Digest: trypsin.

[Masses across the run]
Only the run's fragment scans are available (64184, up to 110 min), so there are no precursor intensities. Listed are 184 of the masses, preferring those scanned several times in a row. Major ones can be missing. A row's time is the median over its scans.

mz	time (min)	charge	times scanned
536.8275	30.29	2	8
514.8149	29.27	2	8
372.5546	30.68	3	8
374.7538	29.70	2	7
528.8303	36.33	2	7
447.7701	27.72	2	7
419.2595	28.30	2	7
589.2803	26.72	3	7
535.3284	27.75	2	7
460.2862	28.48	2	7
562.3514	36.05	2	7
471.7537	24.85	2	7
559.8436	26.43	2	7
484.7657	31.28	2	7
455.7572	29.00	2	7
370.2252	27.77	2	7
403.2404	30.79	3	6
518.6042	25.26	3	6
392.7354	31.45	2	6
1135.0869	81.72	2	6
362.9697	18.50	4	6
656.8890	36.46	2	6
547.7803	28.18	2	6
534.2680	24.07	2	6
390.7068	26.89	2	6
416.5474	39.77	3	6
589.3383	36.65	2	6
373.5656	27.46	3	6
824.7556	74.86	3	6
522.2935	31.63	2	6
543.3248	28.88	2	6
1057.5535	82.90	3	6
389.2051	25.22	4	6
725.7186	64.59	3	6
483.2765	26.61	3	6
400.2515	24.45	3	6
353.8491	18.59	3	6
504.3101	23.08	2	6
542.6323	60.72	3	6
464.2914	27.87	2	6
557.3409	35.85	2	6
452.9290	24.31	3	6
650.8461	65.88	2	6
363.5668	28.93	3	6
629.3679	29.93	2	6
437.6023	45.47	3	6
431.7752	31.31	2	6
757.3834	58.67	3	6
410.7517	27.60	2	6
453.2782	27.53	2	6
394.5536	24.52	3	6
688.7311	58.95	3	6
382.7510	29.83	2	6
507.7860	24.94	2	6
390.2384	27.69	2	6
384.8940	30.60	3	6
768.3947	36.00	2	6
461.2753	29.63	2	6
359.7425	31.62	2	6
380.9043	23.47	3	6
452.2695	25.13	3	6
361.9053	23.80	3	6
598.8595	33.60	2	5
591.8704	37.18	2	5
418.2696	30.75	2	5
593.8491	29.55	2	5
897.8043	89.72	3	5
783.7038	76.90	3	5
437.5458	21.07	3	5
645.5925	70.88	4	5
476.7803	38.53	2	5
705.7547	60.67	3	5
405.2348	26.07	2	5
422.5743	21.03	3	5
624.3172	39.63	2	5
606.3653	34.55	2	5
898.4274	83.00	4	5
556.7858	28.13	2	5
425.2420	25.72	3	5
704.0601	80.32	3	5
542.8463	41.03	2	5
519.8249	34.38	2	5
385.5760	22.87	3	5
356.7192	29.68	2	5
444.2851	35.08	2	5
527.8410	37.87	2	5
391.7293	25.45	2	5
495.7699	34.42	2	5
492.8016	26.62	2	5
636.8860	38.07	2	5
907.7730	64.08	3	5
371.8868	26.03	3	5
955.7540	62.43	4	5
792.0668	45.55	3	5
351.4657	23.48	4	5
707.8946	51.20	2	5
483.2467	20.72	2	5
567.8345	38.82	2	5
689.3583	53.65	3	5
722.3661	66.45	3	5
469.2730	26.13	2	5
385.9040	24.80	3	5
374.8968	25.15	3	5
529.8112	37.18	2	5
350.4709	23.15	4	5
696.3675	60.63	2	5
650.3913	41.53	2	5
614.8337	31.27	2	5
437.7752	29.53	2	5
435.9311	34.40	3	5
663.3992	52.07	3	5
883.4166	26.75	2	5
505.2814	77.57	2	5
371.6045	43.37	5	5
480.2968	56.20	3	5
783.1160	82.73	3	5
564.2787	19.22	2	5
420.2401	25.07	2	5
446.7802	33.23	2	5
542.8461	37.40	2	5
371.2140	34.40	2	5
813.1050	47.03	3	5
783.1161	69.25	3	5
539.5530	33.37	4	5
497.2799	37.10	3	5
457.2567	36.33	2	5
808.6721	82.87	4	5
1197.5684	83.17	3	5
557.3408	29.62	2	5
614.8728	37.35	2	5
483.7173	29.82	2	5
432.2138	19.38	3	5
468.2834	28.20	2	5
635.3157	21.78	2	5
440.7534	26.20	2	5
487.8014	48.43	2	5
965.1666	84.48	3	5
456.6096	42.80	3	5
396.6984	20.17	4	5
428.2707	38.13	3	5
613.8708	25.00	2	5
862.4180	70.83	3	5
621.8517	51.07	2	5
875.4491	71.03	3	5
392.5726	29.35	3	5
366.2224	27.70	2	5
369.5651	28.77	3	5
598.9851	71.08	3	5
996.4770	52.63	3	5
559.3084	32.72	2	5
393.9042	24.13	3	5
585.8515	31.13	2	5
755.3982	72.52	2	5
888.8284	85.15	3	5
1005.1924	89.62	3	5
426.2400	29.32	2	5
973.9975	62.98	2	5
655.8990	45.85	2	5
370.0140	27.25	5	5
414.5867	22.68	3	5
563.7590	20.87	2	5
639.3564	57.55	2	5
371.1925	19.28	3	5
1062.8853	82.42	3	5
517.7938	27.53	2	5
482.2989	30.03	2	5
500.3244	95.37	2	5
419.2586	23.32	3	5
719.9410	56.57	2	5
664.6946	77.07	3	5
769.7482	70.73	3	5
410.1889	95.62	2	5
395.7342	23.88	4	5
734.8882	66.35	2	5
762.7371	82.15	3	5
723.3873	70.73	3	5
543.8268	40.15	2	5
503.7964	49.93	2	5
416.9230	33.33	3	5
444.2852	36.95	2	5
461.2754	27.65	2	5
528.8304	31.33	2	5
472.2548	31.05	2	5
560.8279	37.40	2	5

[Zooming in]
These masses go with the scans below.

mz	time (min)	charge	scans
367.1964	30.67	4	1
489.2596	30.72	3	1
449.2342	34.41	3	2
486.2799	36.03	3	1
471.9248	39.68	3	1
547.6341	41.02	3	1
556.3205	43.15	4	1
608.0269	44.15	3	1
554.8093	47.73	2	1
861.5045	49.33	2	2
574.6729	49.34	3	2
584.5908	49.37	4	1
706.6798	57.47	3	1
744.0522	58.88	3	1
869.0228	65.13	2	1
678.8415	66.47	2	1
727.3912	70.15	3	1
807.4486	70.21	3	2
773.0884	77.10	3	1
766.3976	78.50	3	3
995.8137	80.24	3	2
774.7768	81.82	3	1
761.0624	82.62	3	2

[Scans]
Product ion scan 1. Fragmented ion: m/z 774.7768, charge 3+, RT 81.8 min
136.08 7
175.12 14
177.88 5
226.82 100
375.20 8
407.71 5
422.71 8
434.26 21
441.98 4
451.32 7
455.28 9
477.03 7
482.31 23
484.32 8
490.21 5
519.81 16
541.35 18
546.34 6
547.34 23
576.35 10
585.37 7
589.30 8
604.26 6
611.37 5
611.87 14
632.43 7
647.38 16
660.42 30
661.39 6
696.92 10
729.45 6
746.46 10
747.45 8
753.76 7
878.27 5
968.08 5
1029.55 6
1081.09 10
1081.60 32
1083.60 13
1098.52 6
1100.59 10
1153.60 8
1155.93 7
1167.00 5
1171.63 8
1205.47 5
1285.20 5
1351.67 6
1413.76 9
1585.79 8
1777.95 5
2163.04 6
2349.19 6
Candidate: (tmtpro)-K(tmtpro)GDEIAAVVLQ(deam)VDAER [95%]
Ion assignments:
ion	m/z
y1	175.12
y3	375.20
b3^2	455.28
b4^2	519.81
b5^2	576.35
y5	589.30
b6^2	611.87
b7^2	647.38
b8^2	696.92
y9	1029.55
y10	1100.59
y11	1171.63
y13	1413.76
y15	1585.79

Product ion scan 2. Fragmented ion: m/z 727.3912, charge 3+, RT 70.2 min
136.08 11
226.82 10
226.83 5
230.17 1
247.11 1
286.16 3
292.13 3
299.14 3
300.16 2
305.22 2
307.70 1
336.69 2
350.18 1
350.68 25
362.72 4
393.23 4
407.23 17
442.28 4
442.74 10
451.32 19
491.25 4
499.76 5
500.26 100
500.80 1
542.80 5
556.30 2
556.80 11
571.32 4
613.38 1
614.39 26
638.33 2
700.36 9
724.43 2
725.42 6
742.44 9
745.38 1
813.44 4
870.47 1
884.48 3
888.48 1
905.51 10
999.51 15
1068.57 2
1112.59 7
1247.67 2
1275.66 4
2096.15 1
Candidate: (tmtpro)-HEELADLYYQYK(tmtpro) [99%]
Ion assignments:
ion	m/z
imm Y	136.08
b2^2	286.16
int YQ	292.13
int LAD	300.16
whole tag	305.22
y2^2	307.70
b3^2	350.68
b4^2	407.23
b1	442.28
b5^2	442.74
y1	451.32
b6-H2O^2	491.25
b6^2	500.26
b7^2	556.80
b2	571.32
y2	614.39
b8^2	638.33
b3	700.36
y3-H2O	724.43
y3-NH3	725.42
y3	742.44
b4	813.44
b5	884.48
y4-NH3	888.48
y4	905.51
b6	999.51
y5	1068.57
b7	1112.59
a8	1247.67
b8	1275.66

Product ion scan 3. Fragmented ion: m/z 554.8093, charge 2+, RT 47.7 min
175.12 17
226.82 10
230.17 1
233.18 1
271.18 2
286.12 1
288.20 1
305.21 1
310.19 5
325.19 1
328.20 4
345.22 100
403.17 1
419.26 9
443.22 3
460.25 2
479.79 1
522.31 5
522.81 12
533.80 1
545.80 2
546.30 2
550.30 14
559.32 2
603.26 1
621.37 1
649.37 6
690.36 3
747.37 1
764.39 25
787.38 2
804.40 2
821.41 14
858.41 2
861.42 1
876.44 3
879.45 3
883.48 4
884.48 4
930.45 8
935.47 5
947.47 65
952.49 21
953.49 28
Candidate: (tmtpro)-NMVDGIR [99%]
Ion assignments:
ion	m/z
y1	175.12
y2-NH3	271.18
y2	288.20
whole tag	305.21
y3-NH3	328.20
y3	345.22
int MVDG	403.17
b1	419.26
y4-NH3	443.22
y4	460.25
a2	522.31
p-H2O^2	545.80
p-NH3^2	546.30
b2	550.30
y5	559.32
a3	621.37
b3	649.37
y6	690.36
b4-NH3	747.37
b4	764.39
b5	821.41

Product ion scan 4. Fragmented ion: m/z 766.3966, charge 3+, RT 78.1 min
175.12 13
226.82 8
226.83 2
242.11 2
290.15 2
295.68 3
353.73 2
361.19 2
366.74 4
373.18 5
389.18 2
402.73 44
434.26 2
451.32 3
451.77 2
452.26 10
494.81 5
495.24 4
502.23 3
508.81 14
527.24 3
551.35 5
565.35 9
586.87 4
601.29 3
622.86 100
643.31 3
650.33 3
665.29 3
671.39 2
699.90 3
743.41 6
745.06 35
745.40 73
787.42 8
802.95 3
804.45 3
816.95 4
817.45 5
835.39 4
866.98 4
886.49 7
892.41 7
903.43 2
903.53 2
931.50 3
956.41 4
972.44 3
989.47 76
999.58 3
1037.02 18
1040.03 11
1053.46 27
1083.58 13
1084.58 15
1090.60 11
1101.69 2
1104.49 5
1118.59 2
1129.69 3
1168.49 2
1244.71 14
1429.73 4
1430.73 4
Candidate: (tmtpro)-ERVDVLLDPGSFVEM(ox)DR [99%]
Ion assignments:
ion	m/z
y1	175.12
int PGS	242.11
y2	290.15
b2^2	295.68
y3-CH4SO	373.18
int PGSF	389.18
b4^2	402.73
b1	434.26
b5^2	452.26
y9-CH4SO^2	495.24
y4-CH4SO	502.23
b6^2	508.81
y9^2	527.24
b7^2	565.35
y5-CH4SO	601.29
b8^2	622.86
y5	665.29
b9^2	671.39
b10^2	699.90
b11^2	743.41
p-CH4SO^3	745.06
p-CH4SO^3 isotope	745.40
b4-NH3	787.42
b4	804.45
b12^2	816.95
b12^2 isotope	817.45
y7-CH4SO	835.39
b5-NH3	886.49
y8-CH4SO	892.41
b5	903.53
y8	956.41
y9-CH4SO	989.47
b6-NH3	999.58
y9	1053.46
a7	1101.69
y10-CH4SO	1104.49
b7	1129.69
y10	1168.49
b8	1244.71
y13-CH4SO	1429.73
y13-CH4SO isotope	1430.73

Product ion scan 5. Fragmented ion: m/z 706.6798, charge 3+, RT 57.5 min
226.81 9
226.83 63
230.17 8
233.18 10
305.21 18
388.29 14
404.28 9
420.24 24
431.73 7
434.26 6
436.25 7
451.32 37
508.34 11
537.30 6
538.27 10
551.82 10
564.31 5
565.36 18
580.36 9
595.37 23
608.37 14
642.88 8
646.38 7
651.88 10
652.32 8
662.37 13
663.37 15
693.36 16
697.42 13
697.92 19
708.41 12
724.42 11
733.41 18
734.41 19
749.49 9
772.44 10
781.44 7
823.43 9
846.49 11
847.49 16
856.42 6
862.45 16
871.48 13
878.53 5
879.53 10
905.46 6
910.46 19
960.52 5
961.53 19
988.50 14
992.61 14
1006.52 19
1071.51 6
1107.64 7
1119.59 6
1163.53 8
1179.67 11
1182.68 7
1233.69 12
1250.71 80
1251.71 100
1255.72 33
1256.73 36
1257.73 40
Candidate: (tmtpro)-MQEYTNHSDTTFALR [90%]
Ion assignments:
ion	m/z
whole tag	305.21
b1	436.25
b2	564.31
b3	693.36
y6	708.41
y7	823.43
b4	856.42
y8	910.46
b6	1071.51
Likely co-fragmented peptide: (tmtpro)-DK(tmtpro)YSISASTVGDEPLNPEHR [z=4] - y4 538.27, y5 652.32, y7 862.45, y10 1163.53

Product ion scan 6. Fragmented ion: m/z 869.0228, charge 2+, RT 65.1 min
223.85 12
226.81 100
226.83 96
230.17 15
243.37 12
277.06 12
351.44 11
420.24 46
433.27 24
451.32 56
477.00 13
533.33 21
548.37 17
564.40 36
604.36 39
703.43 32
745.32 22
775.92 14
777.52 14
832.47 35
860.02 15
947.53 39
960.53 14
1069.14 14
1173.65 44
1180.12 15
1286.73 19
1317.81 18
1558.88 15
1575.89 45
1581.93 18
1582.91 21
Candidate: (tmtpro)-DLAVEQNVIK(tmtpro) [99%]
Ion assignments:
ion	m/z
b1	420.24
y1	451.32
b2	533.33
y2	564.40
b3	604.36
b4	703.43
y4	777.52
b5	832.47
p-H2O^2	860.02
b6	960.53
b8	1173.65
b9	1286.73
y9	1317.81

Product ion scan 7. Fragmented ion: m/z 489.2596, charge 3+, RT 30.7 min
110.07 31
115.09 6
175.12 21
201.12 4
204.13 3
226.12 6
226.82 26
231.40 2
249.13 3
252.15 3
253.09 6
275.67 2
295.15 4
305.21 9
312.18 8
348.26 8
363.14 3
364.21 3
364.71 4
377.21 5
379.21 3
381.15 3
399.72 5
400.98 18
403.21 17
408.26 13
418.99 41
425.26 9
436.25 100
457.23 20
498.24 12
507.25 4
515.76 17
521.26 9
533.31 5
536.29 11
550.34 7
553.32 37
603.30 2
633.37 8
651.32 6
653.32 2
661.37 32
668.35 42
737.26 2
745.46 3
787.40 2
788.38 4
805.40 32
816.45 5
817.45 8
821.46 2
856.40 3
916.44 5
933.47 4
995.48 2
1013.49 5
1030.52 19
Candidate: (tmtpro)-MPQHDQLHR [99%]
Ion assignments:
ion	m/z
imm H	110.07
y1	175.12
int PQ	226.12
int HD	253.09
y2-NH3	295.15
whole tag	305.21
y2	312.18
int QLH	379.21
int QHD	381.15
b4^2	399.72
y6^2	403.21
a1	408.26
y3	425.26
b1	436.25
b5^2	457.23
y8-NH3^2	507.25
y8^2	515.76
b6^2	521.26
b2	533.31
y4-NH3	536.29
y4	553.32
a3	633.37
y5-NH3	651.32
b3	661.37
y5	668.35
y6-H2O	787.40
y6-NH3	788.38
y6	805.40
y7-NH3	916.44
y7	933.47
y8-NH3	1013.49
y8	1030.52

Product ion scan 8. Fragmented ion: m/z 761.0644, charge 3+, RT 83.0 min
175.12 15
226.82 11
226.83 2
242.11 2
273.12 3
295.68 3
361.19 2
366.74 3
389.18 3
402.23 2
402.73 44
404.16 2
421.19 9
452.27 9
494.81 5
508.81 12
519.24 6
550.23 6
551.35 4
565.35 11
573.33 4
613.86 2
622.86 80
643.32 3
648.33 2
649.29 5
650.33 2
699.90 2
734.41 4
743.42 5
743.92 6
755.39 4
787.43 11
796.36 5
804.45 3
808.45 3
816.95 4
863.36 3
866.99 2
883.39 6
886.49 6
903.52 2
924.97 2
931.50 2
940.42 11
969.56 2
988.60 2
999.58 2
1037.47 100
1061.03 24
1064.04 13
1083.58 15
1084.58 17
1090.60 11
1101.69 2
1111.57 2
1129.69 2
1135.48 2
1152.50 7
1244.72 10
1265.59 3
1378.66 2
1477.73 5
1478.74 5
Against scan 4, this peptide measures about 16.00 Da lighter. The peaks in common include scan 4's b7, b7^2, b8, b8^2, b10^2, b11^2, b12^2 and y1. Shifted by that mass, divided by the ion's charge: that scan's y8 to 940.42, y9 to 1037.47, y9^2 to 519.24, y10 to 1152.50.
Candidate: (tmtpro)-ERVDVLLDPGSFVEMDR [99%]
Ion assignments:
ion	m/z
y1	175.12
int PGS	242.11
y2-NH3	273.12
b2^2	295.68
int PGSF	389.18
b4^2	402.73
y3-NH3	404.16
y3	421.19
b5^2	452.27
b6^2	508.81
y9^2	519.24
y4	550.23
b7^2	565.35
b2-NH3	573.33
b8-H2O^2	613.86
b8^2	622.86
b10^2	699.90
b11-H2O^2	734.41
b11^2	743.42
b11^2 isotope	743.92
p-NH3^3	755.39
b4-NH3	787.43
y6	796.36
b4	804.45
b12^2	816.95
y7	883.39
b5-NH3	886.49
b5	903.52
y8	940.42
b6-NH3	999.58
y9	1037.47
a7	1101.69
b7	1129.69
y10-NH3	1135.48
y10	1152.50
b8	1244.72
y11	1265.59
y12	1378.66
y13	1477.73
y13 isotope	1478.74

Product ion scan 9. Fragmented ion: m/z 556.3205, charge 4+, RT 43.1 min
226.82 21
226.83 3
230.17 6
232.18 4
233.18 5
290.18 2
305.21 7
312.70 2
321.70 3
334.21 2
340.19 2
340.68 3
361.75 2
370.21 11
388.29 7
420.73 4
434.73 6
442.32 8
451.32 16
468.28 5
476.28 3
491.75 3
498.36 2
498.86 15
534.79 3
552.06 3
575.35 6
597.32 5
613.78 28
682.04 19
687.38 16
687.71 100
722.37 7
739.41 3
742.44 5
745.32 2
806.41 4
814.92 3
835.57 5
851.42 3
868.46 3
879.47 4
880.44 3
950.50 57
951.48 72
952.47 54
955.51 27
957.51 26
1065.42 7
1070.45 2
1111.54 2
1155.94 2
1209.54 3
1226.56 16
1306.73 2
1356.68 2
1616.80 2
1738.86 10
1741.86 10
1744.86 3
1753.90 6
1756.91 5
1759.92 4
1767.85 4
Candidate: (tmtpro)-YRDENEDLK(tmtpro)K(tmtpro) [99%]
Ion assignments:
ion	m/z
whole tag	305.21
b2^2	312.70
b3^2	370.21
b4^2	434.73
y2^2	442.32
y1	451.32
b1	468.28
b5^2	491.75
y3^2	498.86
p-NH3^4	552.06
b7^2	613.78
b3-NH3	722.37
b3	739.41
y7^2	742.44
b4-NH3	851.42
b4	868.46
b6	1111.54
b7-NH3	1209.54
b7	1226.56

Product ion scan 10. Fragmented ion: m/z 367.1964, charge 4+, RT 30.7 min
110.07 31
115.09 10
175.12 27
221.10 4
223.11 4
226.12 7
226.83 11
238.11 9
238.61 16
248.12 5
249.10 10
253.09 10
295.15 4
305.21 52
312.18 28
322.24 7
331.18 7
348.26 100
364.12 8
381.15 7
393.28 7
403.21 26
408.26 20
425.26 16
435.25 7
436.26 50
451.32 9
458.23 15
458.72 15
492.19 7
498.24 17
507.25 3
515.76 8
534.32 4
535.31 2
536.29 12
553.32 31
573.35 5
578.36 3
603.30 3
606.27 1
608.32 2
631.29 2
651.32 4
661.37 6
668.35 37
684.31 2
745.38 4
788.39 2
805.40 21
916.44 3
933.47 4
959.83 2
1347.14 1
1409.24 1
The same neutral mass as scan 7, at another charge and at about the same time. Recurring here: scan 7's y2, y3, y4, y5, y6, y6^2, y7 and y8^2.
Candidate: (tmtpro)-MPQHDQLHR [99%]
Ion assignments:
ion	m/z
imm H	110.07
y1	175.12
int PQ	226.12
int HD	253.09
y2-NH3	295.15
whole tag	305.21
y2	312.18
int QHD	381.15
y6^2	403.21
a1	408.26
y3	425.26
b1	436.26
y7-H2O^2	458.23
y7-NH3^2	458.72
y8-NH3^2	507.25
y8^2	515.76
y4-H2O	535.31
y4-NH3	536.29
y4	553.32
int PQHDQ	606.27
y5-NH3	651.32
b3	661.37
y5	668.35
y6-NH3	788.39
y6	805.40
y7-NH3	916.44
y7	933.47

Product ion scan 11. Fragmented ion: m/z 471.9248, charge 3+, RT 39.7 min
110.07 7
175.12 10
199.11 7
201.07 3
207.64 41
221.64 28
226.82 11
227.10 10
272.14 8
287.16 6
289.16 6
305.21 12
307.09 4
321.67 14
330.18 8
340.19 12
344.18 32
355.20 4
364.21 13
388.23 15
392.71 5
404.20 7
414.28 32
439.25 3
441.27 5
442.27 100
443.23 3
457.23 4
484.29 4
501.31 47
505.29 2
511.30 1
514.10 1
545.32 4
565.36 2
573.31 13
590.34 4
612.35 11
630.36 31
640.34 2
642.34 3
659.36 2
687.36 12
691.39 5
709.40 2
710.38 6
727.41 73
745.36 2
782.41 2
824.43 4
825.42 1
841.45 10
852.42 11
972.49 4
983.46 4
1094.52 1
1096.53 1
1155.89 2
Candidate: (tmtpro)-HMNPELVNR [99%]
Ion assignments:
ion	m/z
imm H	110.07
y1	175.12
int PE-CO	199.11
b1^2	221.64
int PE	227.10
y2-NH3	272.14
b2^2	287.16
y2	289.16
whole tag	305.21
int PEL	340.19
b3^2	344.18
y6-H2O^2	355.20
y6^2	364.21
y3	388.23
b4^2	392.71
a1	414.28
int PELV	439.25
b1	442.27
b5^2	457.23
y4-NH3	484.29
y4	501.31
a2	545.32
b2	573.31
y5-H2O	612.35
y5	630.36
a3	659.36
b3	687.36
y6-H2O	709.40
y6-NH3	710.38
y6	727.41
y7-NH3	824.43
y7	841.45
y8	972.49

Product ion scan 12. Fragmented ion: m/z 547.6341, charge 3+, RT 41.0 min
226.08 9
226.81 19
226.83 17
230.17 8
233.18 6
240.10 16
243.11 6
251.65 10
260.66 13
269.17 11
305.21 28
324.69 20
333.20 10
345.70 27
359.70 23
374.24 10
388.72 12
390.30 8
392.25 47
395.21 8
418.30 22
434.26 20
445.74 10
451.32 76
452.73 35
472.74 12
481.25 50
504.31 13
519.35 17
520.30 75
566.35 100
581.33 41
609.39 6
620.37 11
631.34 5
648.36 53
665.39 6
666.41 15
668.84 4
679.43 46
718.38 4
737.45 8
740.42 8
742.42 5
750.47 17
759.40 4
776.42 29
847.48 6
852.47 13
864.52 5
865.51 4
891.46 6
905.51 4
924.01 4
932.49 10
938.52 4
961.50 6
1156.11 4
Candidate: (tmtpro)-EFHADAGSAK(tmtpro) [99%]
Ion assignments:
ion	m/z
whole tag	305.21
b3^2	359.70
b4^2	395.21
b1	434.26
y1	451.32
b5^2	452.73
b2	581.33
y3	609.39
y4	666.41
b3	718.38
y5	737.45
y6	852.47
Likely co-fragmented peptide: (tmtpro)-SQQQNALDK(tmtpro) [z=3] - b2 520.30, y2 566.35, b3 648.36, y3 679.43, y4 750.47, b4 776.42, y5 864.52, b6 961.50

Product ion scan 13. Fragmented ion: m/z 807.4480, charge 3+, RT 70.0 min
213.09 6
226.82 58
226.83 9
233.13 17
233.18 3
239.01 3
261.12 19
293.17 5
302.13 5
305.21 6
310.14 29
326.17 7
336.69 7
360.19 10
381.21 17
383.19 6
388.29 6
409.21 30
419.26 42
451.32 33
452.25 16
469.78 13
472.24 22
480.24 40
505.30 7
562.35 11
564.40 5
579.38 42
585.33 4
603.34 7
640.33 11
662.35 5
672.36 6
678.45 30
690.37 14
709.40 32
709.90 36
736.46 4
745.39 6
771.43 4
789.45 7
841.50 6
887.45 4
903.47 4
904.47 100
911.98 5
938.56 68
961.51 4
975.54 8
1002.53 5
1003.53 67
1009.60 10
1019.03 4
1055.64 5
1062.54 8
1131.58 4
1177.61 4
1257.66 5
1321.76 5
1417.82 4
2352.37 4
Candidate: (tmtpro)-NPSSVDVPPDVAPYVQK(tmtpro) [99%]
Ion assignments:
ion	m/z
int PD	213.09
int PY-CO	233.13
int PY	261.12
int SVD	302.13
whole tag	305.21
int PPD	310.14
int PYV	360.19
int PDVA	383.19
int DVPP	409.21
b1	419.26
y1	451.32
y5^2	469.78
int PPDVA	480.24
y6^2	505.30
y2-NH3	562.35
y2	579.38
b3-H2O	585.33
b3	603.34
b4-H2O	672.36
y3	678.45
b4	690.37
y10^2	709.40
y10^2 isotope	709.90
b5-H2O	771.43
b5	789.45
y4	841.50
b6	904.47
y5	938.56
a7	975.54
b7	1003.53
y6	1009.60

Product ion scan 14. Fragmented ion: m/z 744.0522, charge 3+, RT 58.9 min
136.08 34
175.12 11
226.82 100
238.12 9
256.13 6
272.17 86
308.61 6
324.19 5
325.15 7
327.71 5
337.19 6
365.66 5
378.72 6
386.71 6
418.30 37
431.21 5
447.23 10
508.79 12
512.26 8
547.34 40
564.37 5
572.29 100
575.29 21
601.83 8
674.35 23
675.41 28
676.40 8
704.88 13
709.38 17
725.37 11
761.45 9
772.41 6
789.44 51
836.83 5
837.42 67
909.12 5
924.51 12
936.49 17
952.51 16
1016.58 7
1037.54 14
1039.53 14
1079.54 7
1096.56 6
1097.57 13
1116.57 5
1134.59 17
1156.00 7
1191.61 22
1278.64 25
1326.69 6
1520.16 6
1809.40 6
Candidate: (tmtpro)-IEQNYSGPTVYVQNASR [99%]
Ion assignments:
ion	m/z
imm Y	136.08
y1	175.12
int GPT-H2O	238.12
int GPT	256.13
b1	418.30
y4	447.23
b2	547.34
y5	575.29
y6	674.35
a4	761.45
b4-NH3	772.41
b4	789.44
y7	837.42
a5	924.51
y8	936.49
b5	952.51
y9	1037.54
b6	1039.53
b7-NH3	1079.54
b7	1096.56
y10-H2O	1116.57
y10	1134.59
y11	1191.61
y12	1278.64

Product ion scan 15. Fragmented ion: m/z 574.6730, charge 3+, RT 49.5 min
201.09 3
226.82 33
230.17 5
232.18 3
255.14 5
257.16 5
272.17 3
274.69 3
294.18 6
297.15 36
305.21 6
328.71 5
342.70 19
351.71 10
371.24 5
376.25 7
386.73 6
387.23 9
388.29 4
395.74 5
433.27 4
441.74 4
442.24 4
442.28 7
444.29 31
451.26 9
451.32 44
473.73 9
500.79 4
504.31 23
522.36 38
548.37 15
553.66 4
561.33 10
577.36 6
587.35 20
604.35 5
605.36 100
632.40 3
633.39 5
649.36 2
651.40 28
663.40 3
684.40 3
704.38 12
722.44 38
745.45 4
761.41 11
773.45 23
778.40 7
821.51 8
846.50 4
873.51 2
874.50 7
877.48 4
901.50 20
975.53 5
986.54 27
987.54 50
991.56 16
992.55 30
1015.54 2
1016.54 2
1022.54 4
Candidate: (tmtpro)-AGATPAQVAEAK(tmtpro) [99%]
Ion assignments:
ion	m/z
int AE	201.09
int PAQ	297.15
whole tag	305.21
b1	376.25
b2	433.27
y1	451.32
b3	504.31
y2	522.36
a4	577.36
b4-H2O	587.35
b4	605.36
y3-H2O	633.39
y3	651.40
b5-H2O	684.40
y4	722.44
a6	745.45
b6	773.45
y5	821.51
a7	873.51
b7	901.50

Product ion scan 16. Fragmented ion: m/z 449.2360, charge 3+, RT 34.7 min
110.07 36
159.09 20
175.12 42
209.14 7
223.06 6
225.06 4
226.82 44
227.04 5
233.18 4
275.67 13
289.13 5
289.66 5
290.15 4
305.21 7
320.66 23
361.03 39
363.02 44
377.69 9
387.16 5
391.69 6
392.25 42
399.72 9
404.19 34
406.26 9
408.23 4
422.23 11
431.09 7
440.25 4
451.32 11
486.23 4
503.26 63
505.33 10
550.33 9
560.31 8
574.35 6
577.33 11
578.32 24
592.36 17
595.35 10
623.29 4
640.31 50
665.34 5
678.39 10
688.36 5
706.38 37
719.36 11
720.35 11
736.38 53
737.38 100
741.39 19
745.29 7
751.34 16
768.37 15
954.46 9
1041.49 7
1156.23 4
Candidate: (tmtpro)-SWQHVNDR [99%]
Ion assignments:
ion	m/z
imm H	110.07
imm W	159.09
y1	175.12
y2	290.15
whole tag	305.21
y5^2	320.66
y3-NH3	387.16
b1	392.25
y3	404.19
b4^2	422.23
y4-NH3	486.23
y4	503.26
a2	550.33
b2-H2O	560.31
b2	578.32
y5-NH3	623.29
y5	640.31
a3	678.39
b3	706.38
y6-NH3	751.34
y6	768.37
y7	954.46

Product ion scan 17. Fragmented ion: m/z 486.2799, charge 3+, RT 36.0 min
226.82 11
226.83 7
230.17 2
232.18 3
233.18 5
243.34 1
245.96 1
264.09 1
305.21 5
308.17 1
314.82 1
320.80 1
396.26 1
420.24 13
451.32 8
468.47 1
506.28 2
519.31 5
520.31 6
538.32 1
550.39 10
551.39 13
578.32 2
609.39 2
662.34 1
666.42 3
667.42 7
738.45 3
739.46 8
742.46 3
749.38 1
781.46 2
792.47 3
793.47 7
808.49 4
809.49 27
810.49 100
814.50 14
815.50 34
Candidate: not identified

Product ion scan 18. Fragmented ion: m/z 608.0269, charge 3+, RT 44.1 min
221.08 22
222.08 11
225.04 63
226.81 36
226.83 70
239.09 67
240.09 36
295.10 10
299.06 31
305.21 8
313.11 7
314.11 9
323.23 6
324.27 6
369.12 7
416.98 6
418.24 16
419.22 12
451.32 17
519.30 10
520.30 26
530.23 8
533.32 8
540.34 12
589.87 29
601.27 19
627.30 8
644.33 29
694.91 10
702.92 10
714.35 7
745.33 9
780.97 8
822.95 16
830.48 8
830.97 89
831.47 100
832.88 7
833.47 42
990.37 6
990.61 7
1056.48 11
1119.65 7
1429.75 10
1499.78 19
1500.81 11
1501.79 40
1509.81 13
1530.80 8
Candidate: (tmtpro)-EVNK(tmtpro)VPEGVSR [90%]
Ion assignments:
ion	m/z
whole tag	305.21
y4	418.24
b2	533.32
b4^2	540.34
b5^2	589.87
y6-NH3	627.30
y6	644.33
y10^2	694.91
b7^2	702.92
b9^2	780.97

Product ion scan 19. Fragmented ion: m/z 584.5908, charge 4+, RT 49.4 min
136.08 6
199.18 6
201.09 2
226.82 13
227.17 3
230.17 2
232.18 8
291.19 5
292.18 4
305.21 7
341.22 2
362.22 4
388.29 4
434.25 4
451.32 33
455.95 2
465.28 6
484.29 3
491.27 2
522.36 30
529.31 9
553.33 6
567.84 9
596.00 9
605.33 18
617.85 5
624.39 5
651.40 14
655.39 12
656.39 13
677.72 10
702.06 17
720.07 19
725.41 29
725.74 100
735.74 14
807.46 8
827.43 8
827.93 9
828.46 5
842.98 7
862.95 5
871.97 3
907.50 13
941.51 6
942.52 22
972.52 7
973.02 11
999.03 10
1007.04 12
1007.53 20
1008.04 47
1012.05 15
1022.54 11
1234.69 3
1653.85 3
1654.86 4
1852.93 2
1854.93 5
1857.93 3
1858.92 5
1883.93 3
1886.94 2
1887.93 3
Candidate: (tmtpro)-EREK(tmtpro)LEGYAEAK(tmtpro) [99%]
Ion assignments:
ion	m/z
imm Y	136.08
whole tag	305.21
b1	434.25
y1	451.32
b6^3	465.28
b7^3	484.29
y2	522.36
b4-NH3^2	567.84
b10^3	605.33
b5-NH3^2	624.39
y3	651.40
b8^2	807.46
b9^2	842.98
b10^2	907.50
y6	942.52

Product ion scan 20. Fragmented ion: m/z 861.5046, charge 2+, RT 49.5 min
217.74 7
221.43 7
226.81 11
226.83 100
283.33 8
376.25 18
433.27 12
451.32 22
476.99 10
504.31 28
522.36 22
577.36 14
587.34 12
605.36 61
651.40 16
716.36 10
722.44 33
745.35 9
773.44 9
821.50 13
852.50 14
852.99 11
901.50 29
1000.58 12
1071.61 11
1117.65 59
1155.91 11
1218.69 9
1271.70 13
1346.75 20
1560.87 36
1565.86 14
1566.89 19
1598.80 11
The same neutral mass as scan 15, at another charge and at about the same time. Recurring here: that scan's b4, b6, b7, y1, y2, y3, y4 and y5.
Candidate: (tmtpro)-AGATPAQVAEAK(tmtpro) [99%]
Ion assignments:
ion	m/z
b1	376.25
b2	433.27
y1	451.32
b3	504.31
y2	522.36
a4	577.36
b4-H2O	587.34
b4	605.36
y3	651.40
y4	722.44
b6	773.44
y5	821.50
p-H2O^2	852.50
p-NH3^2	852.99
b7	901.50
b8	1000.58
b9	1071.61
y8	1117.65
y9	1218.69
b11	1271.70
y11	1346.75

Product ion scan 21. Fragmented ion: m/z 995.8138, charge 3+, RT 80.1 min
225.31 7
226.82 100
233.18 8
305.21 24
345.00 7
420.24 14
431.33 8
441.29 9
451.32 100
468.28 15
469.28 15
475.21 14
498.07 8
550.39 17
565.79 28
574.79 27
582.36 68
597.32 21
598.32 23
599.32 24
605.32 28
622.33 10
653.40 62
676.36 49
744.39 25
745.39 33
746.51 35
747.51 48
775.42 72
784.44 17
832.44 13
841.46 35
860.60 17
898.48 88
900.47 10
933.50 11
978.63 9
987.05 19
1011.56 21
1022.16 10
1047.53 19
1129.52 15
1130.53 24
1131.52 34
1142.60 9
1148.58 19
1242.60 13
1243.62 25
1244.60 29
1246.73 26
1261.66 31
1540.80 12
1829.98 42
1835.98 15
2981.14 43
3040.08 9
Candidate: unidentified

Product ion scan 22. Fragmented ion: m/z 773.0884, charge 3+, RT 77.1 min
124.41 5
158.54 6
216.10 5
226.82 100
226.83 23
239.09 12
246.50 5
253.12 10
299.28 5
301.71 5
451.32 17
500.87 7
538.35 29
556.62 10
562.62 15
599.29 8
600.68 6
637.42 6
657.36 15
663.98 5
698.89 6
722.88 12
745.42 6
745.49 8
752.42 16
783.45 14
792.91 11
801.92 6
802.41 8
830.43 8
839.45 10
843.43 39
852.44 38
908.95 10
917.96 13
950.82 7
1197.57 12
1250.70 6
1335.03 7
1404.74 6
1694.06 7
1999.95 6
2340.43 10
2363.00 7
Candidate: (tmtpro)-NIGYSENDIQELVSK(tmtpro) [90%]
Ion assignments:
ion	m/z
y1	451.32
y2	538.35
y3	637.42
b4	752.42
b5	839.45
b8	1197.57

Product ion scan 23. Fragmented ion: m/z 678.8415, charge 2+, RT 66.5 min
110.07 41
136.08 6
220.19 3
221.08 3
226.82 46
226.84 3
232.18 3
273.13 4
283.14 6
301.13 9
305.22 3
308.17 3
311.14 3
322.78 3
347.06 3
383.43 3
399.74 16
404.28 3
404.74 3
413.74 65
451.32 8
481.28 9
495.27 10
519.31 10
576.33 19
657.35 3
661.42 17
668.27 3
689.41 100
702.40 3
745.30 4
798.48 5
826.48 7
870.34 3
Candidate: (tmtpro)-VDGLHYFSD [99%]
Ion assignments:
ion	m/z
imm H	110.07
imm Y	136.08
y2	221.08
int HY-CO	273.13
int YF-CO	283.14
int HY	301.13
whole tag	305.22
int GLH	308.17
int YF	311.14
b1	404.28
b5-H2O^2	404.74
b5^2	413.74
b6^2	495.27
b2	519.31
b3	576.33
a4	661.42
y5	668.27
b4	689.41
a5	798.48
b5	826.48

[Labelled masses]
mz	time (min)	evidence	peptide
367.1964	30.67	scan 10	(tmtpro)-MPQHDQLHR
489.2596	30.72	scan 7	(tmtpro)-MPQHDQLHR
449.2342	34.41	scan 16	(tmtpro)-SWQHVNDR
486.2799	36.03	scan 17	unknown
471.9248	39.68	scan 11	(tmtpro)-HMNPELVNR
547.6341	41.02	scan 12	(tmtpro)-EFHADAGSAK(tmtpro)
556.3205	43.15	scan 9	(tmtpro)-YRDENEDLK(tmtpro)K(tmtpro)
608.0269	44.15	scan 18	(tmtpro)-EVNK(tmtpro)VPEGVSR
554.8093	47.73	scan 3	(tmtpro)-NMVDGIR
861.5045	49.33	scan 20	(tmtpro)-AGATPAQVAEAK(tmtpro)
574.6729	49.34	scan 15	(tmtpro)-AGATPAQVAEAK(tmtpro)
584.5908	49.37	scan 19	(tmtpro)-EREK(tmtpro)LEGYAEAK(tmtpro)
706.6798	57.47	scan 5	(tmtpro)-MQEYTNHSDTTFALR
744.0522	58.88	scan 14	(tmtpro)-IEQNYSGPTVYVQNASR
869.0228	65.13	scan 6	(tmtpro)-DLAVEQNVIK(tmtpro)
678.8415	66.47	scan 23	(tmtpro)-VDGLHYFSD
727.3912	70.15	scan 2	(tmtpro)-HEELADLYYQYK(tmtpro)
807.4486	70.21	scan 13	(tmtpro)-NPSSVDVPPDVAPYVQK(tmtpro)
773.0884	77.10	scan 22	(tmtpro)-NIGYSENDIQELVSK(tmtpro)
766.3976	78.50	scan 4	(tmtpro)-ERVDVLLDPGSFVEM(ox)DR
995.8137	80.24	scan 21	unknown
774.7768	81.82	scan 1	(tmtpro)-K(tmtpro)GDEIAAVVLQ(deam)VDAER
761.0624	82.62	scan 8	(tmtpro)-ERVDVLLDPGSFVEMDR